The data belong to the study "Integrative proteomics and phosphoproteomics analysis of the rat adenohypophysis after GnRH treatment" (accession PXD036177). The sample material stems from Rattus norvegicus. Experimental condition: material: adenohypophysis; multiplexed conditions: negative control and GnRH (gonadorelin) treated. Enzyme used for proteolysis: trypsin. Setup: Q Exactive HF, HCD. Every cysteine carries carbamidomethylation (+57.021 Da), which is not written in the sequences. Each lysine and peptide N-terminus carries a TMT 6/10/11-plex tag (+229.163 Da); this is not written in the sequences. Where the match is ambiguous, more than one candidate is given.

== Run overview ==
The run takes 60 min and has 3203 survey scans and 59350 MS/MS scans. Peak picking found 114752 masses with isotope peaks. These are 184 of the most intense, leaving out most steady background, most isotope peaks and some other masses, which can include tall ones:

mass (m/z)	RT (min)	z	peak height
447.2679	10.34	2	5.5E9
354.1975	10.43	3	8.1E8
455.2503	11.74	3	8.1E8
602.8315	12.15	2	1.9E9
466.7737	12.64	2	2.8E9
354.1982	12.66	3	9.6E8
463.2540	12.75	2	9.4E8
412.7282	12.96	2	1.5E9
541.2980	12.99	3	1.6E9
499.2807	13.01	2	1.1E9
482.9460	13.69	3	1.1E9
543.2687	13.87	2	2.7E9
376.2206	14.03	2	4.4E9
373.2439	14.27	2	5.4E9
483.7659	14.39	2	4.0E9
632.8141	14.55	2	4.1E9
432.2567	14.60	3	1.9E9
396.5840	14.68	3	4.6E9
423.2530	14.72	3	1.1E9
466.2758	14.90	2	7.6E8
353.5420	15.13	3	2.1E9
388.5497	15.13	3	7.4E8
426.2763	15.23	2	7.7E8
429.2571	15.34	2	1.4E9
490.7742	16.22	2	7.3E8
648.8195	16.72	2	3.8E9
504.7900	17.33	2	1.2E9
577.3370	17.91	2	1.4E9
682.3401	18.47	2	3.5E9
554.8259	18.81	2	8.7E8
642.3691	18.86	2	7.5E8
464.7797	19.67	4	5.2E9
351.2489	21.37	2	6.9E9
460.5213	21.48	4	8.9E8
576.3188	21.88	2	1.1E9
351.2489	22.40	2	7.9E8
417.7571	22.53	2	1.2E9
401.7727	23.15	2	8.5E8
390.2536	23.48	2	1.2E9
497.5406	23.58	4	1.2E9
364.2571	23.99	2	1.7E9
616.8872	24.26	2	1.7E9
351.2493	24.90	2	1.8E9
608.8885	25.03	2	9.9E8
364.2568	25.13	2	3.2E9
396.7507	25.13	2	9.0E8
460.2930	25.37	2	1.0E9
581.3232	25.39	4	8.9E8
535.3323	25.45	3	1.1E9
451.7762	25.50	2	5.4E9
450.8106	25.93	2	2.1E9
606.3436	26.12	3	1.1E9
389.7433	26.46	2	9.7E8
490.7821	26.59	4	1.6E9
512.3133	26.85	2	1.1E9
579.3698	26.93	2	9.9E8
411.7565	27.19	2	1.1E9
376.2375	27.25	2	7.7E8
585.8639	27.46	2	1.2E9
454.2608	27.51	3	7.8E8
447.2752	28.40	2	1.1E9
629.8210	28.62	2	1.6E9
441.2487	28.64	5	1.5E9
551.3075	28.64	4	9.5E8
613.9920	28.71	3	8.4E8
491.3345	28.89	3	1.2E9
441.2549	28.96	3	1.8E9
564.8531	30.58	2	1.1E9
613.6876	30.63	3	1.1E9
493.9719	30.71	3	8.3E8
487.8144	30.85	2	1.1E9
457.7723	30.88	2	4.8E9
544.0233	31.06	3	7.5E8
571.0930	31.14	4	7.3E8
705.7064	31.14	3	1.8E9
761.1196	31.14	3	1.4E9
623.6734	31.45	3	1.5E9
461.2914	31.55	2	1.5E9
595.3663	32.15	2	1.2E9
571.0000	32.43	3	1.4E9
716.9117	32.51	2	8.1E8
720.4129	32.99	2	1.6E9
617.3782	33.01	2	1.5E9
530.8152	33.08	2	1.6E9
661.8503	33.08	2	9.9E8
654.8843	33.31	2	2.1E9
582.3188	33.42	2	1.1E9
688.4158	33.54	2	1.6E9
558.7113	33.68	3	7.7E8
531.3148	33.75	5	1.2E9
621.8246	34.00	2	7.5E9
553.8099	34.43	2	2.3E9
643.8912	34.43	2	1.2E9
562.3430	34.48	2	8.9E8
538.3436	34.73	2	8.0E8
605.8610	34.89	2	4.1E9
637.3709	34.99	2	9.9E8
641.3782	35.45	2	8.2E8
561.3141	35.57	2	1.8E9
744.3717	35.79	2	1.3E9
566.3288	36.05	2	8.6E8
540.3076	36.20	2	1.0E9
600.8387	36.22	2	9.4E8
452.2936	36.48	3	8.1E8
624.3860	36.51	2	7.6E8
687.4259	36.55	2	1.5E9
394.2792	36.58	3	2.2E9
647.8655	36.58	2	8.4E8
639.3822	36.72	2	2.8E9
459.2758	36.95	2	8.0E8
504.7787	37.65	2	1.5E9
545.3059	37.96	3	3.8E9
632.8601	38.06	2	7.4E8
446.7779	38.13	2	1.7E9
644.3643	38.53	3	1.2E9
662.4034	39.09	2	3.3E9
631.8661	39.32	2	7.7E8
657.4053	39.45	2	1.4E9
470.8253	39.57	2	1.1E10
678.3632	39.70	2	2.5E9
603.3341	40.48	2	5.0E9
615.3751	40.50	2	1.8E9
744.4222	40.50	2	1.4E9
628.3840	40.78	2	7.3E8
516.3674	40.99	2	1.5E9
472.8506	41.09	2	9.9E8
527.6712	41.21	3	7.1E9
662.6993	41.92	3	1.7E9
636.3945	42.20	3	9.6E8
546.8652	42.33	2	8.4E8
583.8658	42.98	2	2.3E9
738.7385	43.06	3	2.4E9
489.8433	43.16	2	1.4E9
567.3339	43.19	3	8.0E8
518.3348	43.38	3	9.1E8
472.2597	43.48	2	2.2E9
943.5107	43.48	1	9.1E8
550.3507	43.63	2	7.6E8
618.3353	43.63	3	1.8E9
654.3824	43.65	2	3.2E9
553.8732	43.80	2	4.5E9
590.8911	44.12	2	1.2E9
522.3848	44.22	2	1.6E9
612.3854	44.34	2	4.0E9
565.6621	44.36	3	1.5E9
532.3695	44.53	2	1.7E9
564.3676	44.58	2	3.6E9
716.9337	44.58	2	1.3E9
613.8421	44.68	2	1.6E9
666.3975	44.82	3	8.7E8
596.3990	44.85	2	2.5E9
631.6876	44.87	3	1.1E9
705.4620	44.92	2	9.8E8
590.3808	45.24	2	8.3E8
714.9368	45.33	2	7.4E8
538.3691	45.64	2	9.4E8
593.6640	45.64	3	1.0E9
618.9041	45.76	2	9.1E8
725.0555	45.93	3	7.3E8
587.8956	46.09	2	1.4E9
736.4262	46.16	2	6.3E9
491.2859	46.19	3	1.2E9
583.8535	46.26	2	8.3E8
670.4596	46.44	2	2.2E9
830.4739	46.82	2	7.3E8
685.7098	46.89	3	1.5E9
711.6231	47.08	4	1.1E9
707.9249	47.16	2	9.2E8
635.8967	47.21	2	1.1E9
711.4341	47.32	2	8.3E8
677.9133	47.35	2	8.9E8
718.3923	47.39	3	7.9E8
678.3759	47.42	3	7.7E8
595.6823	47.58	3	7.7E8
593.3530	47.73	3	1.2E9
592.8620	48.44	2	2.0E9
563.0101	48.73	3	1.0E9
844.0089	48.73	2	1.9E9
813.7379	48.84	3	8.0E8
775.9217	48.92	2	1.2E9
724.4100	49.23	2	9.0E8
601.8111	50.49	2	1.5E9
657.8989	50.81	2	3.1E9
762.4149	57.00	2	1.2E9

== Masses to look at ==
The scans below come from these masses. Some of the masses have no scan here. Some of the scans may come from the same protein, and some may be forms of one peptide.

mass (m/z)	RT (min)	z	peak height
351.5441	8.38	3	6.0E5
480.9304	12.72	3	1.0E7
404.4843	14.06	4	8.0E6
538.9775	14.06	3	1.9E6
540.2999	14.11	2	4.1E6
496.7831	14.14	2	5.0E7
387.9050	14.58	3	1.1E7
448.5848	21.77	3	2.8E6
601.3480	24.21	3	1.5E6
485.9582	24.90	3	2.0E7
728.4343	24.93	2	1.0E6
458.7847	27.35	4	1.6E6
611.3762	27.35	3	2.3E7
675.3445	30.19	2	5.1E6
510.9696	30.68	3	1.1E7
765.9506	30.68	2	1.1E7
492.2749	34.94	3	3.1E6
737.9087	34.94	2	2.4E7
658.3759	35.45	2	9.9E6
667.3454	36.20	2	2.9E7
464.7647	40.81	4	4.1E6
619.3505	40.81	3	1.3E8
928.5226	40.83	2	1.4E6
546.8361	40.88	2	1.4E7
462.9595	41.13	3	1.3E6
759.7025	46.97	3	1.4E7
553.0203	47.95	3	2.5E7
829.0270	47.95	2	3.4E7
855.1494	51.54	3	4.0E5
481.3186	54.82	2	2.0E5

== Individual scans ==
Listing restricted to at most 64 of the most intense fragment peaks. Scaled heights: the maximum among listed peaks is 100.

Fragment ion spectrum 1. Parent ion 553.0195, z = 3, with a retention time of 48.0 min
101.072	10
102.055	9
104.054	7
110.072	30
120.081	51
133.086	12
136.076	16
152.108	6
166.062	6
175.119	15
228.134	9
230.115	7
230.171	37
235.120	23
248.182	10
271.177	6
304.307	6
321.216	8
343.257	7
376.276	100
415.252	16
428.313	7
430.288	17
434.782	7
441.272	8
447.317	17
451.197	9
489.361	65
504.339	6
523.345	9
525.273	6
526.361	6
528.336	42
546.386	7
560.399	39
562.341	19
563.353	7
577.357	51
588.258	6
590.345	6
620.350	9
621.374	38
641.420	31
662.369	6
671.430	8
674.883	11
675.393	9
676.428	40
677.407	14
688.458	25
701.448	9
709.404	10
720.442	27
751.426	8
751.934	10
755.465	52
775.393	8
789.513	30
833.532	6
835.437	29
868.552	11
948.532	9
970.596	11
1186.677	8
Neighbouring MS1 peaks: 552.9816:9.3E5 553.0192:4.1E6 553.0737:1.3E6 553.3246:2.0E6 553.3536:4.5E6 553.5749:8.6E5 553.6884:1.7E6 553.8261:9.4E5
ID: GQILNLTQALK, 99%
Source protein: Phosphatidylinositol 4-kinase type 2-alpha (Pi4k2a, Q99M64)
Explained peaks:
- 101.07: Q immonium
- 230.17: tag ion
- 376.28: y1
- 415.25: b2
- 489.36: y2
- 528.34: b3
- 560.40: y3
- 641.42: b4
- 671.43: y4-NH3
- 688.46: y4
- 755.47: b5
- 789.51: y5
- 868.55: b6

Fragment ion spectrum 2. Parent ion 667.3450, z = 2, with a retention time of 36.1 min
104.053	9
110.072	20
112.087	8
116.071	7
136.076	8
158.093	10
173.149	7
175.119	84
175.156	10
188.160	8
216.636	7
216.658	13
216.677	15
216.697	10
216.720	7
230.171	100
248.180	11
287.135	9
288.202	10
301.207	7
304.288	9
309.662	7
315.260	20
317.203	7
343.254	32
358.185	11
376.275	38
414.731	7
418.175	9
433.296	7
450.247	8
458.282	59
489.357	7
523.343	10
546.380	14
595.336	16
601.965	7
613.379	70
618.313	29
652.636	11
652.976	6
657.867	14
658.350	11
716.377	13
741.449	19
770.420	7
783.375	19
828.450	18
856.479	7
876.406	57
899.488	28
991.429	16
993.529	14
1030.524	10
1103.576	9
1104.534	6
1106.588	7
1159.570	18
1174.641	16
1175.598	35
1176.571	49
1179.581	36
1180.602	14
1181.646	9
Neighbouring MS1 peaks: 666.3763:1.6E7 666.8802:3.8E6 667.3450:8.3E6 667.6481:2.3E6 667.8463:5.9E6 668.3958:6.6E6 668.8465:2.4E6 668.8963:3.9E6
ID: LDCPLAMER, 99%
Source protein: Vacuolar protein sorting-associated protein 28 homolog (Vps28, B5DEN9)
Explained peaks:
- 104.05: M immonium
- 112.09: R-NH3 immonium
- 158.09: y1-NH3
- 175.12: y1
- 230.17: tag ion
- 287.14: y2-NH3
- 315.26: a1
- 343.25: b1
- 418.18: y3-NH3
- 458.28: b2
- 618.31: b3
- 716.38: y6
- 828.45: b5
- 876.41: y7
- 899.49: b6
- 991.43: y8
- 1030.52: b7
- 1159.57: b8

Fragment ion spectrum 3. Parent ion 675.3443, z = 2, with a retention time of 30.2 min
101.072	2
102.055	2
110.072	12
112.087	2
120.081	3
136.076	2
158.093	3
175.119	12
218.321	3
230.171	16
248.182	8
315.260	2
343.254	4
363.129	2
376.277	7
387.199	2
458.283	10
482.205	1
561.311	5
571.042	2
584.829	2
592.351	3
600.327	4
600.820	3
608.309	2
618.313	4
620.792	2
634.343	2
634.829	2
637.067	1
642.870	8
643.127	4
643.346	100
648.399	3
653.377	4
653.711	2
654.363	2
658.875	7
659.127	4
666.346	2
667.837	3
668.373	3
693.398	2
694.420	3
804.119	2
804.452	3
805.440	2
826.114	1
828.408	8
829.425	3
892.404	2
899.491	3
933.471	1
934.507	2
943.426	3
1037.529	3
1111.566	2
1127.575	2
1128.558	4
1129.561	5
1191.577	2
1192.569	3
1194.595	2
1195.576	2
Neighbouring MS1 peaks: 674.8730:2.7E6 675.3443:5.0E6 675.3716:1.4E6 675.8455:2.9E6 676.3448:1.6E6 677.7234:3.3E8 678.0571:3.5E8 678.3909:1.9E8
Relative to scan 2, the neutral mass is about 16.00 Da heavier. Shared peaks include that scan's b1, b2, b3, b6 and y1. Shifted by that mass: scan 2's y7 to 892.40.
ID: LDCPLAM(ox)ER, 90%
Source protein: Vacuolar protein sorting-associated protein 28 homolog (Vps28, B5DEN9)
Explained peaks:
- 102.06: E immonium
- 112.09: R-NH3 immonium
- 158.09: y1-NH3
- 175.12: y1
- 230.17: tag ion
- 315.26: a1
- 343.25: b1
- 387.20: y3-CH4SO
- 458.28: b2
- 618.31: b3
- 643.35: precursor-CH4SO++
- 666.35: precursor-H2O++
- 668.37: y6-CH4SO
- 828.41: y7-CH4SO
- 892.40: y7
- 899.49: b6
- 943.43: y8-CH4SO
- 1111.57: b8-CH4SO

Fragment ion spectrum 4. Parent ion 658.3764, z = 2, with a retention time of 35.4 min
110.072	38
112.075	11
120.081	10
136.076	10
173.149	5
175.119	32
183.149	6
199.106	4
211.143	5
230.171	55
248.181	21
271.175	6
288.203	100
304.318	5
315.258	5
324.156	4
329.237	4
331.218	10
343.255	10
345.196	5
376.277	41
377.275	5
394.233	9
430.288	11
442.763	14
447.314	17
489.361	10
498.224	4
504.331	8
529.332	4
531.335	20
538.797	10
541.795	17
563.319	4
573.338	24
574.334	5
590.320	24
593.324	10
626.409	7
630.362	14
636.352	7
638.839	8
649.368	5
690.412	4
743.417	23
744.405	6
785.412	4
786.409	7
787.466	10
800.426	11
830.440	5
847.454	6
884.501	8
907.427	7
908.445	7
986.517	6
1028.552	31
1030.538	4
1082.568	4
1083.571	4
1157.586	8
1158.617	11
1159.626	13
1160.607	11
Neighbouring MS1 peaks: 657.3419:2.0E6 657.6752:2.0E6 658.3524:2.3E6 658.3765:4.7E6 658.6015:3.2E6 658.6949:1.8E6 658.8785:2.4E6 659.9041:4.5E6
ID: TVTPDGIDLR, 99%
Source protein: Carnitine O-palmitoyltransferase 1, liver isoform (Cpt1a, P32198)
Explained peaks:
- 175.12: y1
- 230.17: tag ion
- 271.18: y2-NH3
- 288.20: y2
- 331.22: b1
- 430.29: b2
- 498.22: int(PDGID)
- 531.34: b3
- 573.34: y5
- 649.37: precursor-H2O++
- 743.42: b5
- 785.41: y7
- 800.43: b6
- 1028.55: b8

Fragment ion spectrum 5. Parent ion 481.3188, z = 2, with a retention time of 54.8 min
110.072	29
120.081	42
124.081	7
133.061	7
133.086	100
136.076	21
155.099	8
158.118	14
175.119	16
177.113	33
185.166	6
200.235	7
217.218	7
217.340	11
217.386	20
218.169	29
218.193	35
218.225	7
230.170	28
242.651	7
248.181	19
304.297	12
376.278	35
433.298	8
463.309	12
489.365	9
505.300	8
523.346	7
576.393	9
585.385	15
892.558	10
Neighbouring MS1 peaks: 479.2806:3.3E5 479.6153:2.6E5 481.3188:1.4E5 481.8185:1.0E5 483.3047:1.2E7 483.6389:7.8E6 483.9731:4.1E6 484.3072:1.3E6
ID: no confident match

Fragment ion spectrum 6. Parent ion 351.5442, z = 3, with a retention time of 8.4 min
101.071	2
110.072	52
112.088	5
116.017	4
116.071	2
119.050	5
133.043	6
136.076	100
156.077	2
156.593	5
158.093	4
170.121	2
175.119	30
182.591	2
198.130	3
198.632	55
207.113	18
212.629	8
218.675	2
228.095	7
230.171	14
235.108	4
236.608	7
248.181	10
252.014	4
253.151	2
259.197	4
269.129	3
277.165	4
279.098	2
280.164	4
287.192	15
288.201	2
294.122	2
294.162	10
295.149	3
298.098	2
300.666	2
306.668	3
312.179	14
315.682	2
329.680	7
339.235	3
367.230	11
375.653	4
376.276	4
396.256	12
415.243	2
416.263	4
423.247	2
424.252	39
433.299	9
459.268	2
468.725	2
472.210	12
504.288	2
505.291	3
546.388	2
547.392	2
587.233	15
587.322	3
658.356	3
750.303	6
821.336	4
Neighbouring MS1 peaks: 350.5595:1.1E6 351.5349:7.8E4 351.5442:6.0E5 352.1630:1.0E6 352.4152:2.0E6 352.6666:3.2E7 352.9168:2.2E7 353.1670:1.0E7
ID: HVQVANR, 95%
Source protein: ALMS1, centrosome and basal body associated protein (Alms1, A0A8I6G4M9)
Explained peaks:
- 101.07: Q immonium
- 110.07: H immonium
- 112.09: R-NH3 immonium
- 158.09: y1-NH3
- 175.12: y1
- 230.17: tag ion
- 339.24: a1
- 367.23: b1
- 459.27: y4
- 587.32: y5

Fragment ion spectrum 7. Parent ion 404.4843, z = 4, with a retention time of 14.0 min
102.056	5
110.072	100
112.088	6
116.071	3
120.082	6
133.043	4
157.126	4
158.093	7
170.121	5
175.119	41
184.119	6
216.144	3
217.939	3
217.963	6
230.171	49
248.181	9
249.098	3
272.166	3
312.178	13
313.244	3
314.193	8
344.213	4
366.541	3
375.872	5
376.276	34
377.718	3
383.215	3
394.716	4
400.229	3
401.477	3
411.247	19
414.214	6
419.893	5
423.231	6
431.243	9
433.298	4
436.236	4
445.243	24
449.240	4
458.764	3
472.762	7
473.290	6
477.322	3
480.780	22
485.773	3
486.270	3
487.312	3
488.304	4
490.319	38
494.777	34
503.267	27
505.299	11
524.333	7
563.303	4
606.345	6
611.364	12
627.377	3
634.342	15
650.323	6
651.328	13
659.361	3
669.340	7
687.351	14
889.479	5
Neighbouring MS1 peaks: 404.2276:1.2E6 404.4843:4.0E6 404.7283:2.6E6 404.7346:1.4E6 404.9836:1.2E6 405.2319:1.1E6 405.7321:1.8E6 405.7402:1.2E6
ID: RLCETVHNK, 95%
Source protein: Wings apart-like protein homolog (Wapl, D4ADT3)
Explained peaks:
- 102.06: E immonium
- 110.07: H immonium
- 112.09: R-NH3 immonium
- 133.04: C(cam) immonium
- 230.17: tag ion
- 314.19: y3++
- 375.87: b7+++
- 376.28: y1
- 394.72: b4++
- 400.23: precursor-NH3++++
- 436.24: b5-H2O++
- 445.24: b5++
- 473.29: y2-NH3
- 485.77: b6-H2O++
- 490.32: y2
- 494.78: b6++
- 563.30: b7++
- 627.38: y3
- 889.48: b5

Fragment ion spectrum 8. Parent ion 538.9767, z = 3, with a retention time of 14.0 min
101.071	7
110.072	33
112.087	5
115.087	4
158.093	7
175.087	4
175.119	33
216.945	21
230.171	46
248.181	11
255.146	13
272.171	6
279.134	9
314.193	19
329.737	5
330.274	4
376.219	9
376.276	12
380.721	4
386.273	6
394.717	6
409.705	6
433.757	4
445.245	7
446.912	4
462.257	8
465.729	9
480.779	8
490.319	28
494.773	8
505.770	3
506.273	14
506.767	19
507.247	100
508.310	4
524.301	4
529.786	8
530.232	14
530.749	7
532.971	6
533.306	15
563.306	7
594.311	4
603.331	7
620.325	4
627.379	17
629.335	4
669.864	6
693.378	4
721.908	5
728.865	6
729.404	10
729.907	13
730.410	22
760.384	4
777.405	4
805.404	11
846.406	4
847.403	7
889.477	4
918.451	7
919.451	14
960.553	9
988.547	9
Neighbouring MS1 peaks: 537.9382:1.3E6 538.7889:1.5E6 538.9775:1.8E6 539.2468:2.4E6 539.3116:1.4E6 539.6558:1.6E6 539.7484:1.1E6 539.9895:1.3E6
The same neutral mass as scan 7, in a different charge state and at about the same time. Recurring here: scan 7's b5, b5++, b6++, b7++, y1, y2, y3 and y3++.
ID: RLCETVHNK, 99%
Source protein: Wings apart-like protein homolog (Wapl, D4ADT3)
Explained peaks:
- 110.07: H immonium
- 112.09: R-NH3 immonium
- 230.17: tag ion
- 314.19: y3++
- 376.28: y1
- 386.27: b1
- 394.72: b4++
- 445.25: b5++
- 490.32: y2
- 494.77: b6++
- 532.97: precursor-H2O+++
- 533.31: precursor-NH3+++
- 563.31: b7++
- 620.33: b8++
- 627.38: y3
- 889.48: b5
- 960.55: a6
- 988.55: b6

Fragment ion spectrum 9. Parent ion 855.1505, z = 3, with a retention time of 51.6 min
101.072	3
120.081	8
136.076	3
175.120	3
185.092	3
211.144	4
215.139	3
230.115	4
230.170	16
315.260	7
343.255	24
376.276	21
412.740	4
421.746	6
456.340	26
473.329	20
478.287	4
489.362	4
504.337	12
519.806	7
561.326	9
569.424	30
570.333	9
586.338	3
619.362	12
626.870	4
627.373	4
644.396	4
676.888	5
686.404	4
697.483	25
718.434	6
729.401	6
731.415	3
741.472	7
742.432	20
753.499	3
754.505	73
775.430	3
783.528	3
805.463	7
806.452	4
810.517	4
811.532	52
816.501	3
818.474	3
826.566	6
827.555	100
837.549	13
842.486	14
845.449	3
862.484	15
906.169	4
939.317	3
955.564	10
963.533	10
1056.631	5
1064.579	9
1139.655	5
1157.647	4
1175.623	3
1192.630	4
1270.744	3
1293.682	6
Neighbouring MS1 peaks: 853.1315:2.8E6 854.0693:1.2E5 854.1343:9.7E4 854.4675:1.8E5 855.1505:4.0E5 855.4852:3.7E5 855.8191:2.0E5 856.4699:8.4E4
ID: VSPDTLLTTLTQTTGSVDQK, 99%
Source protein: ALMS1, centrosome and basal body associated protein (Alms1, A0A8I6G4M9)
Explained peaks:
- 101.07: Q immonium
- 230.17: tag ion
- 376.28: y1
- 504.34: y2
- 619.36: y3
- 718.43: y4
- 729.40: b5
- 805.46: y5
- 842.49: b6
- 845.45: y6-NH3
- 862.48: y6
- 955.56: b7
- 963.53: y7
- 1056.63: b8
- 1064.58: y8
- 1139.66: b9-H2O
- 1157.65: b9
- 1175.62: y9-NH3
- 1192.63: y9
- 1270.74: b10
- 1293.68: y10

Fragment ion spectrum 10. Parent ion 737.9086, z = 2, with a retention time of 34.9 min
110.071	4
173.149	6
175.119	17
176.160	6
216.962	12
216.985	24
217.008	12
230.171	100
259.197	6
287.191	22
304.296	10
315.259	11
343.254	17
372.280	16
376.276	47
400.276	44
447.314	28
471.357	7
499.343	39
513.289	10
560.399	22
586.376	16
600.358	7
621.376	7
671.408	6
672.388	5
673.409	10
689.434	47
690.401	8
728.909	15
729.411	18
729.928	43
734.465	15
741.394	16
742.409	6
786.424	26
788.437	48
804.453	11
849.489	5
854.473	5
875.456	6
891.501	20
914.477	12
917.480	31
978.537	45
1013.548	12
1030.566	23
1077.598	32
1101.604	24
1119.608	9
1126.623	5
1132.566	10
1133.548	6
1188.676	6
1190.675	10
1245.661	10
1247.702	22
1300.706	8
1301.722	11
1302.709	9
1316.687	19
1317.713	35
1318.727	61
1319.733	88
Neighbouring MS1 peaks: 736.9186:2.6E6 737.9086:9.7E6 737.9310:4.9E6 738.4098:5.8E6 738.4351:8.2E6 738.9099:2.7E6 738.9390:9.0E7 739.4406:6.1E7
ID: LQEADQVLSSR, 90%
Source protein: Golgin subfamily A member 5 (Golga5, Q3ZU82)
Explained peaks:
- 175.12: y1
- 230.17: tag ion
- 315.26: a1
- 343.25: b1
- 600.36: b3
- 728.91: precursor-H2O++
- 729.41: precursor-H2O++ 13C
- 786.42: b5
- 875.46: y8
- 914.48: b6
- 1013.55: b7
- 1126.62: b8
- 1132.57: y10
- 1300.71: b10

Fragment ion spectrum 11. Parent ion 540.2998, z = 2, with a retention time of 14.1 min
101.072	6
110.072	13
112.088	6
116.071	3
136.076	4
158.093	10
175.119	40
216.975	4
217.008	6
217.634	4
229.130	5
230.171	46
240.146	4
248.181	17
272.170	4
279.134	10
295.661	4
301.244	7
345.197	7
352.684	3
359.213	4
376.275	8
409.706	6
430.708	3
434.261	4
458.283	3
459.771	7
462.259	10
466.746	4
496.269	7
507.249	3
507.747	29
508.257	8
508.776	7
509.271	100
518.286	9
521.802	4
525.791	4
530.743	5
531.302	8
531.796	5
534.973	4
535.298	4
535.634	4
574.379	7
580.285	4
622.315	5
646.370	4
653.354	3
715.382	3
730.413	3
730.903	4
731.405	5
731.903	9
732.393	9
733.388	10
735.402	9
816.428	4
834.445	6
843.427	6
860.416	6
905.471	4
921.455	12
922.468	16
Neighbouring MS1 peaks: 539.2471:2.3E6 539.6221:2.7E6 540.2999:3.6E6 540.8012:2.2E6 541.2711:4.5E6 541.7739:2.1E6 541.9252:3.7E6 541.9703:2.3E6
ID: DLSTSTAR, 99%
Source protein: Zinc finger CCCH type containing 7 A (Zc3h7a, D3ZP12)
Explained peaks:
- 112.09: R-NH3 immonium
- 158.09: y1-NH3
- 175.12: y1
- 229.13: y2-NH3
- 230.17: tag ion
- 345.20: b1
- 458.28: b2
- 531.30: precursor-H2O++
- 622.32: y6
- 646.37: b4
- 715.38: b5-H2O
- 733.39: b5
- 735.40: y7
- 816.43: b6-H2O
- 834.45: b6
- 905.47: b7

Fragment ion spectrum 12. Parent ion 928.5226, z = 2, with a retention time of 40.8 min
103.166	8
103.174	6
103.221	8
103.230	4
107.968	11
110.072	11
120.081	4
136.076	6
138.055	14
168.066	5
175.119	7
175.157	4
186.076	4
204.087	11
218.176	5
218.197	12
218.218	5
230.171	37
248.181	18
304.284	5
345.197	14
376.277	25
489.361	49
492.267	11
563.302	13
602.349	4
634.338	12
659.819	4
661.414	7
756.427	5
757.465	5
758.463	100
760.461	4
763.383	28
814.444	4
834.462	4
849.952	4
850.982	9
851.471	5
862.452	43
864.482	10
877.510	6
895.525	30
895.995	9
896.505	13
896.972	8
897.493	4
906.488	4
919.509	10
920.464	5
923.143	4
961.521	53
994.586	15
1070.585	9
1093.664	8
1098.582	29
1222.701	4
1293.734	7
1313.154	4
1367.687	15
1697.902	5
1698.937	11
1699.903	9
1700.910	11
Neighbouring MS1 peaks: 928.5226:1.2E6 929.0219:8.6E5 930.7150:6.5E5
ID: DFAAEVVHPGDLK, 99%
Source protein: Tyrosine--tRNA ligase, cytoplasmic (Yars1, Q4KM49)
Explained peaks:
- 110.07: H immonium
- 120.08: F immonium
- 230.17: tag ion
- 345.20: b1
- 376.28: y1
- 489.36: y2
- 492.27: b2
- 563.30: b3
- 634.34: b4
- 661.41: y4
- 756.43: y12++
- 758.46: y5
- 763.38: b5
- 834.46: a6
- 862.45: b6
- 877.51: y6-H2O
- 895.53: y6
- 919.51: precursor-H2O++
- 961.52: b7
- 994.59: y7
- 1070.59: a8
- 1093.66: y8
- 1098.58: b8
- 1222.70: y9
- 1293.73: y10
- 1367.69: b11

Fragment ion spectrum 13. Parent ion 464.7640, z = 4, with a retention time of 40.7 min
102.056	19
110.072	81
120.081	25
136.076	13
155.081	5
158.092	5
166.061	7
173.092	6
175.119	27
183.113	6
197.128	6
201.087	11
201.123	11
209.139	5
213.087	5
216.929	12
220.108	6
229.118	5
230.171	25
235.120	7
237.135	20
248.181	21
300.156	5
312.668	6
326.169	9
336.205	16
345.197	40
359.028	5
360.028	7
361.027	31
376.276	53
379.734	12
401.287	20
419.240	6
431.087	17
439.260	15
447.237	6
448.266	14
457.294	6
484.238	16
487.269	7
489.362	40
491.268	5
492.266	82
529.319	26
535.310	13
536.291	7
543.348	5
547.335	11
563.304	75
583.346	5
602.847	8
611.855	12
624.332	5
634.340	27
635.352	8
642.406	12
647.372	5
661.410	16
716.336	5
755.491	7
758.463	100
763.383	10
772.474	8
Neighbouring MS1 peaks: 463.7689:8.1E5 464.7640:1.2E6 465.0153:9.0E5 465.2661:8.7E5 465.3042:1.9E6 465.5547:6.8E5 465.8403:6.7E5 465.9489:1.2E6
The same neutral mass as scan 12, in a different charge state and at about the same time. Shared peaks include that scan's b2, b3, b4, b5, y1, y2, y4 and y5.
ID: DFAAEVVHPGDLK, 99%
Source protein: Tyrosine--tRNA ligase, cytoplasmic (Yars1, Q4KM49)
Explained peaks:
- 102.06: E immonium
- 110.07: H immonium
- 120.08: F immonium
- 155.08: int(PG)
- 173.09: int(AE-CO)
- 201.09: int(AE)
- 201.12: int(EV-CO)
- 209.14: int(VH-CO)
- 229.12: int(EV)
- 230.17: tag ion
- 235.12: int(HP)
- 237.14: int(VH)
- 300.16: int(AEV)
- 336.21: int(VVH)
- 345.20: b1
- 376.28: y1
- 379.73: y5++
- 439.26: y6-H2O++
- 448.27: y6++
- 489.36: y2
- 492.27: b2
- 535.31: a3
- 547.34: y8++
- 563.30: b3
- 602.85: y9-H2O++
- 611.86: y9++
- 634.34: b4
- 647.37: y10++
- 661.41: y4
- 758.46: y5
- 763.38: b5

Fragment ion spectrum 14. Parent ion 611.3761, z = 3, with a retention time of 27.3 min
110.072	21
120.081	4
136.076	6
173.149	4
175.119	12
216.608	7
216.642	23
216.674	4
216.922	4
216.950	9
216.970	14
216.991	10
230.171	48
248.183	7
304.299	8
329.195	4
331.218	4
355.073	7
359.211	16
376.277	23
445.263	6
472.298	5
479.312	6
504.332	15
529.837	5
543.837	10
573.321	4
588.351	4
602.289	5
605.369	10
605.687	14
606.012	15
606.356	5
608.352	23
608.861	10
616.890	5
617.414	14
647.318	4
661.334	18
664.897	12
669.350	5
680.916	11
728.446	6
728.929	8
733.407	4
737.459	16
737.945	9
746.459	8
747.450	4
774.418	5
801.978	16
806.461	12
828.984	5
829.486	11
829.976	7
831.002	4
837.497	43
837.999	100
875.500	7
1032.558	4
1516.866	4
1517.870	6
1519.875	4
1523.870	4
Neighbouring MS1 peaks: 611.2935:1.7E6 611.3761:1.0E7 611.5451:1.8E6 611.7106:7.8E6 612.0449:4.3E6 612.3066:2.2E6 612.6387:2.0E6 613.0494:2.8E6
ID: ELQKEEIQK, 99%
Source protein: Golgin subfamily A member 5 (Golga5, Q3ZU82)
Explained peaks:
- 230.17: tag ion
- 331.22: a1
- 359.21: b1
- 376.28: y1
- 472.30: b2
- 479.31: b4++
- 504.33: y2
- 543.84: b5++
- 605.37: precursor-H2O+++
- 608.35: b6++
- 616.89: y6++
- 617.41: y3
- 664.90: b7++
- 680.92: y7++
- 728.45: y4-H2O
- 728.93: b8++
- 737.46: y8++
- 746.46: y4
- 875.50: y5

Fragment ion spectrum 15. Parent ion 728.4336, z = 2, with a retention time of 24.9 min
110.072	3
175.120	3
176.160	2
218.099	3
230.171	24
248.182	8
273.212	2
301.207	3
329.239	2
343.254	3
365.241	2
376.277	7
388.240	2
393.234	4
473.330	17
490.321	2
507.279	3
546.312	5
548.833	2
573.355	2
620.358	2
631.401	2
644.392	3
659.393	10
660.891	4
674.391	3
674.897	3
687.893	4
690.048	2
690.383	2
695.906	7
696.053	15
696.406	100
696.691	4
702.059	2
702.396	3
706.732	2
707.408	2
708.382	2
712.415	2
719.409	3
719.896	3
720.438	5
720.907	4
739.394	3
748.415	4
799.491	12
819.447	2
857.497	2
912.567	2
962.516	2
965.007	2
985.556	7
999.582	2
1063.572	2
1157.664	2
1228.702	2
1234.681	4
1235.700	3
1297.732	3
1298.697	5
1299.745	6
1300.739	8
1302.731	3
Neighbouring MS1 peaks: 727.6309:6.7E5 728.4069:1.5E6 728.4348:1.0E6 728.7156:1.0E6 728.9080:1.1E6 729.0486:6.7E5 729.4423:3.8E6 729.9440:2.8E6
ID: LHEADATLK, 90%
Source protein: a variant or close relative of Golgin subfamily A member 5 (Golga5, Q3ZU82)
Explained peaks:
- 110.07: H immonium
- 230.17: tag ion
- 343.25: b1
- 376.28: y1

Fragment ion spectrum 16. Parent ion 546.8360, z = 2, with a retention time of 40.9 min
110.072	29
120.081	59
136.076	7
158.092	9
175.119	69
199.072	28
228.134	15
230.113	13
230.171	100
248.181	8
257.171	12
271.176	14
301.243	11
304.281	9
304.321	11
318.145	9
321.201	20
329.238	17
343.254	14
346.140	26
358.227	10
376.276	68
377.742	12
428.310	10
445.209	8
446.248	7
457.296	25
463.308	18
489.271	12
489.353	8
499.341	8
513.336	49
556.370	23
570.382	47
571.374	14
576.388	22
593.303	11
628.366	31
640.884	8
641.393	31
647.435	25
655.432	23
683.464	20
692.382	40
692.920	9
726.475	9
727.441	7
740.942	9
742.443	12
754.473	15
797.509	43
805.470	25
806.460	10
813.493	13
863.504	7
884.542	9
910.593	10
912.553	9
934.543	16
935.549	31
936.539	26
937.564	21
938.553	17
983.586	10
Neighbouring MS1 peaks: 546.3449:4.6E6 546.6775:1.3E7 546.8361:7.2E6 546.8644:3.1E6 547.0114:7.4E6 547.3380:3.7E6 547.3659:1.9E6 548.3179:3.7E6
ID: SEFVILR, 45%
Source protein: Tyrosine--tRNA ligase, cytoplasmic (Yars1, Q4KM49), if the peptide is right
Explained peaks:
- 120.08: F immonium
- 158.09: y1-NH3
- 175.12: y1
- 230.17: tag ion
- 271.18: y2-NH3
- 446.25: b2
- 593.30: b3
- 647.44: y5
- 692.38: b4
- 805.47: b5

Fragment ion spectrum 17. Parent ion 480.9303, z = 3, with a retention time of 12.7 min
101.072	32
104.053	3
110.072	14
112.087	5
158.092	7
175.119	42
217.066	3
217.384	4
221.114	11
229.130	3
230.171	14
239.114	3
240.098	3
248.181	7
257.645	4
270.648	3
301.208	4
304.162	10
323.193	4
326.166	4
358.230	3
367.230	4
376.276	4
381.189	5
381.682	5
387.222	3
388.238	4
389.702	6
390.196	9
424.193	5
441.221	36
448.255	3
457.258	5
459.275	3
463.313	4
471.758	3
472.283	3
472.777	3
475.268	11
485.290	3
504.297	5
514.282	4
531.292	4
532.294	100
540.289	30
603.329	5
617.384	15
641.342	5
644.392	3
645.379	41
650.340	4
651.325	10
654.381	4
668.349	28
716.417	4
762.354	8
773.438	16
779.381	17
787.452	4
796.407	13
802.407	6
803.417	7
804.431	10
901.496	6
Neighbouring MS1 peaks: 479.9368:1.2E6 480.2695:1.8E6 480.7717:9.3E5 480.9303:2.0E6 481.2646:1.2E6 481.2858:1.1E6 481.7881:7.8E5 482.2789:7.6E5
ID: ASSGLQQVHER, 99%
Source protein: Transmembrane protein 234 (Tmem234, M0R8F2)
Explained peaks:
- 101.07: Q immonium
- 110.07: H immonium
- 112.09: R-NH3 immonium
- 158.09: y1-NH3
- 175.12: y1
- 221.11: y3++
- 230.17: tag ion
- 270.65: y4++
- 301.21: b1
- 304.16: y2
- 326.17: y5-NH3++
- 388.24: b2
- 389.70: y6-H2O++
- 390.20: y6-NH3++
- 424.19: y3-NH3
- 441.22: y3
- 457.26: b3-H2O
- 475.27: b3
- 504.30: a4
- 514.28: b4-H2O
- 532.29: b4
- 540.29: y4
- 617.38: a5
- 645.38: b5
- 650.34: y5-H2O
- 651.33: y5-NH3
- 668.35: y5
- 773.44: b6
- 779.38: y6-NH3
- 796.41: y6
- 901.50: b7

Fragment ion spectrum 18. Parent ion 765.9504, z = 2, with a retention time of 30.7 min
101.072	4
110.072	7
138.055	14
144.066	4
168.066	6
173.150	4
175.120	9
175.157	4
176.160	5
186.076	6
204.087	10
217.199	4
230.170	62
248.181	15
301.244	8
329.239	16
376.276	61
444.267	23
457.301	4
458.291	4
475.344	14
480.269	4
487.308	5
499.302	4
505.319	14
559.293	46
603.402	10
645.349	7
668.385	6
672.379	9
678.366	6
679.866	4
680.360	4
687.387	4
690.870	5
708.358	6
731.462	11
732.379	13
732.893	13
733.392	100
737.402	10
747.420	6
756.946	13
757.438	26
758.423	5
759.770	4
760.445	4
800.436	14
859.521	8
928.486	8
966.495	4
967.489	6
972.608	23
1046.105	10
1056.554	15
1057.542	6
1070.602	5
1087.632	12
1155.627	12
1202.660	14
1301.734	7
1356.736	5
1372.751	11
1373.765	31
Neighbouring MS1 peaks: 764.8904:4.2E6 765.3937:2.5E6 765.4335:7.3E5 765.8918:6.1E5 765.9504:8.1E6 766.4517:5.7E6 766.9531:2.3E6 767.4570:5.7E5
ID: VDDLQQQVK, 99%
Source protein: Golgin subfamily A member 5 (Golga5, Q3ZU82)
Explained peaks:
- 101.07: Q immonium
- 230.17: tag ion
- 301.24: a1
- 329.24: b1
- 376.28: y1
- 444.27: b2
- 475.34: y2
- 559.29: b3
- 603.40: y3
- 672.38: b4
- 731.46: y4
- 756.95: precursor-H2O++
- 757.44: precursor-NH3++
- 800.44: b5
- 859.52: y5
- 972.61: y6
- 1056.55: b7
- 1070.60: y7-NH3
- 1087.63: y7
- 1155.63: b8
- 1202.66: y8

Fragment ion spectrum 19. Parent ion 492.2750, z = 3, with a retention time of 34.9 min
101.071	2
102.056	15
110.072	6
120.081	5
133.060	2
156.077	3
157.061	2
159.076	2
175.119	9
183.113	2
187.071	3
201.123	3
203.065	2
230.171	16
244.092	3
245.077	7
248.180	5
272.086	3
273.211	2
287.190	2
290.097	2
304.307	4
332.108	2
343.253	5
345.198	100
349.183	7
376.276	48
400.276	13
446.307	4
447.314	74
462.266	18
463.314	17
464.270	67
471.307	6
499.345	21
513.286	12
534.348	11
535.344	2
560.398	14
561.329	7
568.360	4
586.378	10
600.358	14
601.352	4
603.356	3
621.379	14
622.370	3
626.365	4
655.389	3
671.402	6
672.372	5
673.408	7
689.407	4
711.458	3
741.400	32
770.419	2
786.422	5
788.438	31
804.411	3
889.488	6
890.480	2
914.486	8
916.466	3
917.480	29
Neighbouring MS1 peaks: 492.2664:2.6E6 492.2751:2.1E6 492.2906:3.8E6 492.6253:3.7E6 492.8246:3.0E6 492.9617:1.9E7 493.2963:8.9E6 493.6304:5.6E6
The same neutral mass as scan 10, in a different charge state and at about the same time. Shared peaks include scan 10's b1, b3, b5, b6 and y1.
ID: LQEADQVLSSR, 99%
Source protein: Golgin subfamily A member 5 (Golga5, Q3ZU82)
Explained peaks:
- 101.07: Q immonium
- 102.06: E immonium
- 175.12: y1
- 230.17: tag ion
- 343.25: b1
- 345.20: y6++
- 349.18: y3
- 462.27: y4
- 471.31: b2
- 561.33: y5
- 600.36: b3
- 671.40: b4
- 672.37: y6-NH3
- 689.41: y6
- 786.42: b5
- 804.41: y7
- 914.49: b6
Probably mixed in: GLVSSDELAK, 3+, precursor 492.96. Ions: y1 376.28, b2 400.28, y2 447.31, b3 499.35, y3 560.40, b4 586.38, b5 673.41, b6 788.44, b7 917.48

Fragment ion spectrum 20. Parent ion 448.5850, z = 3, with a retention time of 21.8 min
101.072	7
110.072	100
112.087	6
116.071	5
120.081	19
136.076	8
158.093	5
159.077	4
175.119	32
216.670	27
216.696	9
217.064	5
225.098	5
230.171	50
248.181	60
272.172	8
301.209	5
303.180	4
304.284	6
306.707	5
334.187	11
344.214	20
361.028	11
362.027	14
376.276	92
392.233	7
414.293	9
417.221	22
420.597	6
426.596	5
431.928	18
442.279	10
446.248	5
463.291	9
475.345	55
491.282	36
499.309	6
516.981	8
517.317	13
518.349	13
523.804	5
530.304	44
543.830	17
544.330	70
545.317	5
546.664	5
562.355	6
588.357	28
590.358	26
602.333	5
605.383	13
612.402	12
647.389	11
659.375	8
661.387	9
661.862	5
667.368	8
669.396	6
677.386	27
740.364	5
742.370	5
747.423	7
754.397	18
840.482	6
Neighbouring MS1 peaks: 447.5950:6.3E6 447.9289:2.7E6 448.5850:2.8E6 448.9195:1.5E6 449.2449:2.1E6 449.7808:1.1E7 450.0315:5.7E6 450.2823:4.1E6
ID: NFVSHLNQR, 99%
Source protein: E3 ubiquitin-protein ligase RNF138 (Rnf138l1, A6K2M6)
Explained peaks:
- 101.07: Q immonium
- 110.07: H immonium
- 112.09: R-NH3 immonium
- 120.08: F immonium
- 158.09: y1-NH3
- 175.12: y1
- 230.17: tag ion
- 303.18: y2
- 334.19: y5++
- 344.21: b1
- 417.22: y3
- 463.29: a2
- 491.28: b2
- 530.30: y4
- 562.36: a3
- 590.36: b3
- 659.38: b4-H2O
- 667.37: y5
- 677.39: b4
- 754.40: y6
Probably mixed in: LSSAM(ox)SAAK, 3+, precursor 447.26. Ions: y1 376.28, b3 517.32, y3 518.35, b4 588.36, y4 605.38

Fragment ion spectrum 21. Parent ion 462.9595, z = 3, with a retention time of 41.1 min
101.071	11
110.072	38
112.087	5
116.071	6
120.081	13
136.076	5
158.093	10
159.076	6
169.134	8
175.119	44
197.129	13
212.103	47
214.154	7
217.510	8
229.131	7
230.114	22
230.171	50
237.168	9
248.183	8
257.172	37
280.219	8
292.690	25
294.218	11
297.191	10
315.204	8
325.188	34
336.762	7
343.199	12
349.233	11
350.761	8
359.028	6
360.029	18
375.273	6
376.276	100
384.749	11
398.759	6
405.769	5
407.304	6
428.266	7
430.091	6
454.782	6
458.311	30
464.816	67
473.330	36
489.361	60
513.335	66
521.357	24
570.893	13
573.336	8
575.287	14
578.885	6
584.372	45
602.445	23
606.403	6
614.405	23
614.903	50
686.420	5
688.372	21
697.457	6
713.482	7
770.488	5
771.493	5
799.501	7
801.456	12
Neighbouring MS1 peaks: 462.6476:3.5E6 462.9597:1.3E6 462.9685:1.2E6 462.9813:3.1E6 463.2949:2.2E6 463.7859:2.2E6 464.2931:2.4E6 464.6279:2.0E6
ID: SEEILIPK, 98%
Source protein: Zinc finger CCCH type containing 7 A (Zc3h7a, D3ZP12)
Explained peaks:
- 230.17: tag ion
- 237.17: y2++
- 376.28: y1
- 473.33: y2
- 575.29: b3
- 688.37: b4
- 801.46: b5
Probably mixed in: KLLDIVAR, 3+, precursor 462.65. Ions: y1 175.12, y4 458.31, y5 573.34, y6 686.42, y7 799.50

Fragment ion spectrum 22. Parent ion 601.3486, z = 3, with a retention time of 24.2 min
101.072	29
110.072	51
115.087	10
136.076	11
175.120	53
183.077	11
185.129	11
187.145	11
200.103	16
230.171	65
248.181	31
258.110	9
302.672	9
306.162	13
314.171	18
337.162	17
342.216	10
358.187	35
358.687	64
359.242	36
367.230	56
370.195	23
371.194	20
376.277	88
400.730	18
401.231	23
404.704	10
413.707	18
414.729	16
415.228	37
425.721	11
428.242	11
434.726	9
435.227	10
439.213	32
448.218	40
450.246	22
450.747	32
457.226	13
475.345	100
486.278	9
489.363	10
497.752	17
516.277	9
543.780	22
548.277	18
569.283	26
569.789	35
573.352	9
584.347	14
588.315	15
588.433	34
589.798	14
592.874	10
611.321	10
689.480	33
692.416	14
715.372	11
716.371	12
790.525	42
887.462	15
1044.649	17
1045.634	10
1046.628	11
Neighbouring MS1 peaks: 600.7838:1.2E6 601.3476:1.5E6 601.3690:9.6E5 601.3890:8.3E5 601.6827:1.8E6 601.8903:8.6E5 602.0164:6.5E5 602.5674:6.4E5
ID: HPM(ox)QSSVTTIVK, 99%
Source protein: Osmosensitive cation channel TMEM63C (Tmem63c, D3ZNF5)
Explained peaks:
- 101.07: Q immonium
- 110.07: H immonium
- 230.17: tag ion
- 306.16: b3++
- 367.23: b1
- 370.20: b4++
- 376.28: y1
- 404.70: b5-H2O++
- 413.71: b5++
- 448.22: b6-H2O++
- 457.23: b6++
- 475.35: y2
- 497.75: b7-H2O++
- 548.28: b8-H2O++
- 588.43: y3
- 611.32: b3
- 689.48: y4
- 790.53: y5
- 1045.63: y8-H2O
- 1046.63: y8-NH3

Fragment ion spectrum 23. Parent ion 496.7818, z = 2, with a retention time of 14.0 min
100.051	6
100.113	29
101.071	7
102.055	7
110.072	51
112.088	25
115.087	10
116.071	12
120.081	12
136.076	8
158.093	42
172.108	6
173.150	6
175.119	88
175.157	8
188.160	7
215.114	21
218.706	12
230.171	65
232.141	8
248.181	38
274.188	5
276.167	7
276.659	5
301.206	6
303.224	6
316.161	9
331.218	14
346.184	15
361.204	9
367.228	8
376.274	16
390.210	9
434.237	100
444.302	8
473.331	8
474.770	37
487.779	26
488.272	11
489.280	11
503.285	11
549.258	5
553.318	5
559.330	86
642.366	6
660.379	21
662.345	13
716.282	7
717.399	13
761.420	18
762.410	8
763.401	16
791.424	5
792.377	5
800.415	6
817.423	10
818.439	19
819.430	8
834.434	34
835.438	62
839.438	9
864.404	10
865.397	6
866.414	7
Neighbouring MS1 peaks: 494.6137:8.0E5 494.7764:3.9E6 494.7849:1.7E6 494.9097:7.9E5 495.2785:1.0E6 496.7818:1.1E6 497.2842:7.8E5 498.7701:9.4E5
ID: TLDTTGR, 99%
Source protein: Carnitine O-palmitoyltransferase 1, liver isoform (Cpt1a, P32198)
Explained peaks:
- 112.09: R-NH3 immonium
- 158.09: y1-NH3
- 175.12: y1
- 215.11: y2-NH3
- 230.17: tag ion
- 232.14: y2
- 303.22: a1
- 316.16: y3-NH3
- 331.22: b1
- 434.24: y4
- 444.30: b2
- 487.78: precursor-H2O++
- 488.27: precursor-NH3++
- 549.26: y5
- 559.33: b3
- 642.37: b4-H2O
- 660.38: b4
- 662.35: y6
- 761.42: b5
- 818.44: b6

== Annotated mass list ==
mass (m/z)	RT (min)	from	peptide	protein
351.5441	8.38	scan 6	HVQVANR	Alms1
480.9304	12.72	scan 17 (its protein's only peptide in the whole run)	ASSGLQQVHER	Tmem234 (rests on one peptide)
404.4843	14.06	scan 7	RLCETVHNK	Wapl
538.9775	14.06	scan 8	RLCETVHNK	Wapl
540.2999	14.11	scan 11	DLSTSTAR	Zc3h7a
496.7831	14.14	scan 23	TLDTTGR	Cpt1a
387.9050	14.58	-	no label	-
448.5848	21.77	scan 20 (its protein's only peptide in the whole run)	NFVSHLNQR	Rnf138l1 (rests on one peptide)
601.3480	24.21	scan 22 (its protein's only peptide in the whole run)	HPM(ox)QSSVTTIVK	Tmem63c (rests on one peptide)
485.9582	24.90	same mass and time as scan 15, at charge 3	LHEADATLK	a variant or close relative of Golga5
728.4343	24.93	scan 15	LHEADATLK	a variant or close relative of Golga5
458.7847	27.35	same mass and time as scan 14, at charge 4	ELQKEEIQK	Golga5
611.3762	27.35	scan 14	ELQKEEIQK	Golga5
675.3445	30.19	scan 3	LDCPLAM(ox)ER	Vps28
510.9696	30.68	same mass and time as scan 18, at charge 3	VDDLQQQVK	Golga5
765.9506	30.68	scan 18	VDDLQQQVK	Golga5
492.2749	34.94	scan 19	LQEADQVLSSR	Golga5
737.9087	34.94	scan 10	LQEADQVLSSR	Golga5
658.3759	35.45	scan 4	TVTPDGIDLR	Cpt1a
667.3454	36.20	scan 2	LDCPLAMER	Vps28
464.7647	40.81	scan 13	DFAAEVVHPGDLK	Yars1
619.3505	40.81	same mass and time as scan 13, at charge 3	DFAAEVVHPGDLK	Yars1
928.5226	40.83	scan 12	DFAAEVVHPGDLK	Yars1
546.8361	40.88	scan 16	SEFVILR (only a guess)	Yars1, if the peptide is right
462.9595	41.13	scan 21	SEEILIPK	Zc3h7a
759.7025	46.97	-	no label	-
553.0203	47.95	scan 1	GQILNLTQALK	Pi4k2a
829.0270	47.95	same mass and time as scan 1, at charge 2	GQILNLTQALK	Pi4k2a
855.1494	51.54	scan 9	VSPDTLLTTLTQTTGSVDQK	Alms1
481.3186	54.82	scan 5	no label	-

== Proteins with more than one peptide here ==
- Scans 4 and 23: 2 peptides of Carnitine O-palmitoyltransferase 1, liver isoform (Cpt1a, P32198). These scans cover residues 13-22 and 90-96 of its 773 residues.
- Scans 6 and 9: 2 peptides of ALMS1, centrosome and basal body associated protein (Alms1, A0A8I6G4M9). These scans cover residues 797-816 and 3335-3341 of its 3645 residues.
- Scans 10, 14, 15, 18 and 19: 4 peptides of Golgin subfamily A member 5 (Golga5, Q3ZU82) or of its close relatives.
- Scans 11 and 21: 2 peptides of Zinc finger CCCH type containing 7 A (Zc3h7a, D3ZP12). These scans cover residues 78-85 and 370-377 of its 971 residues.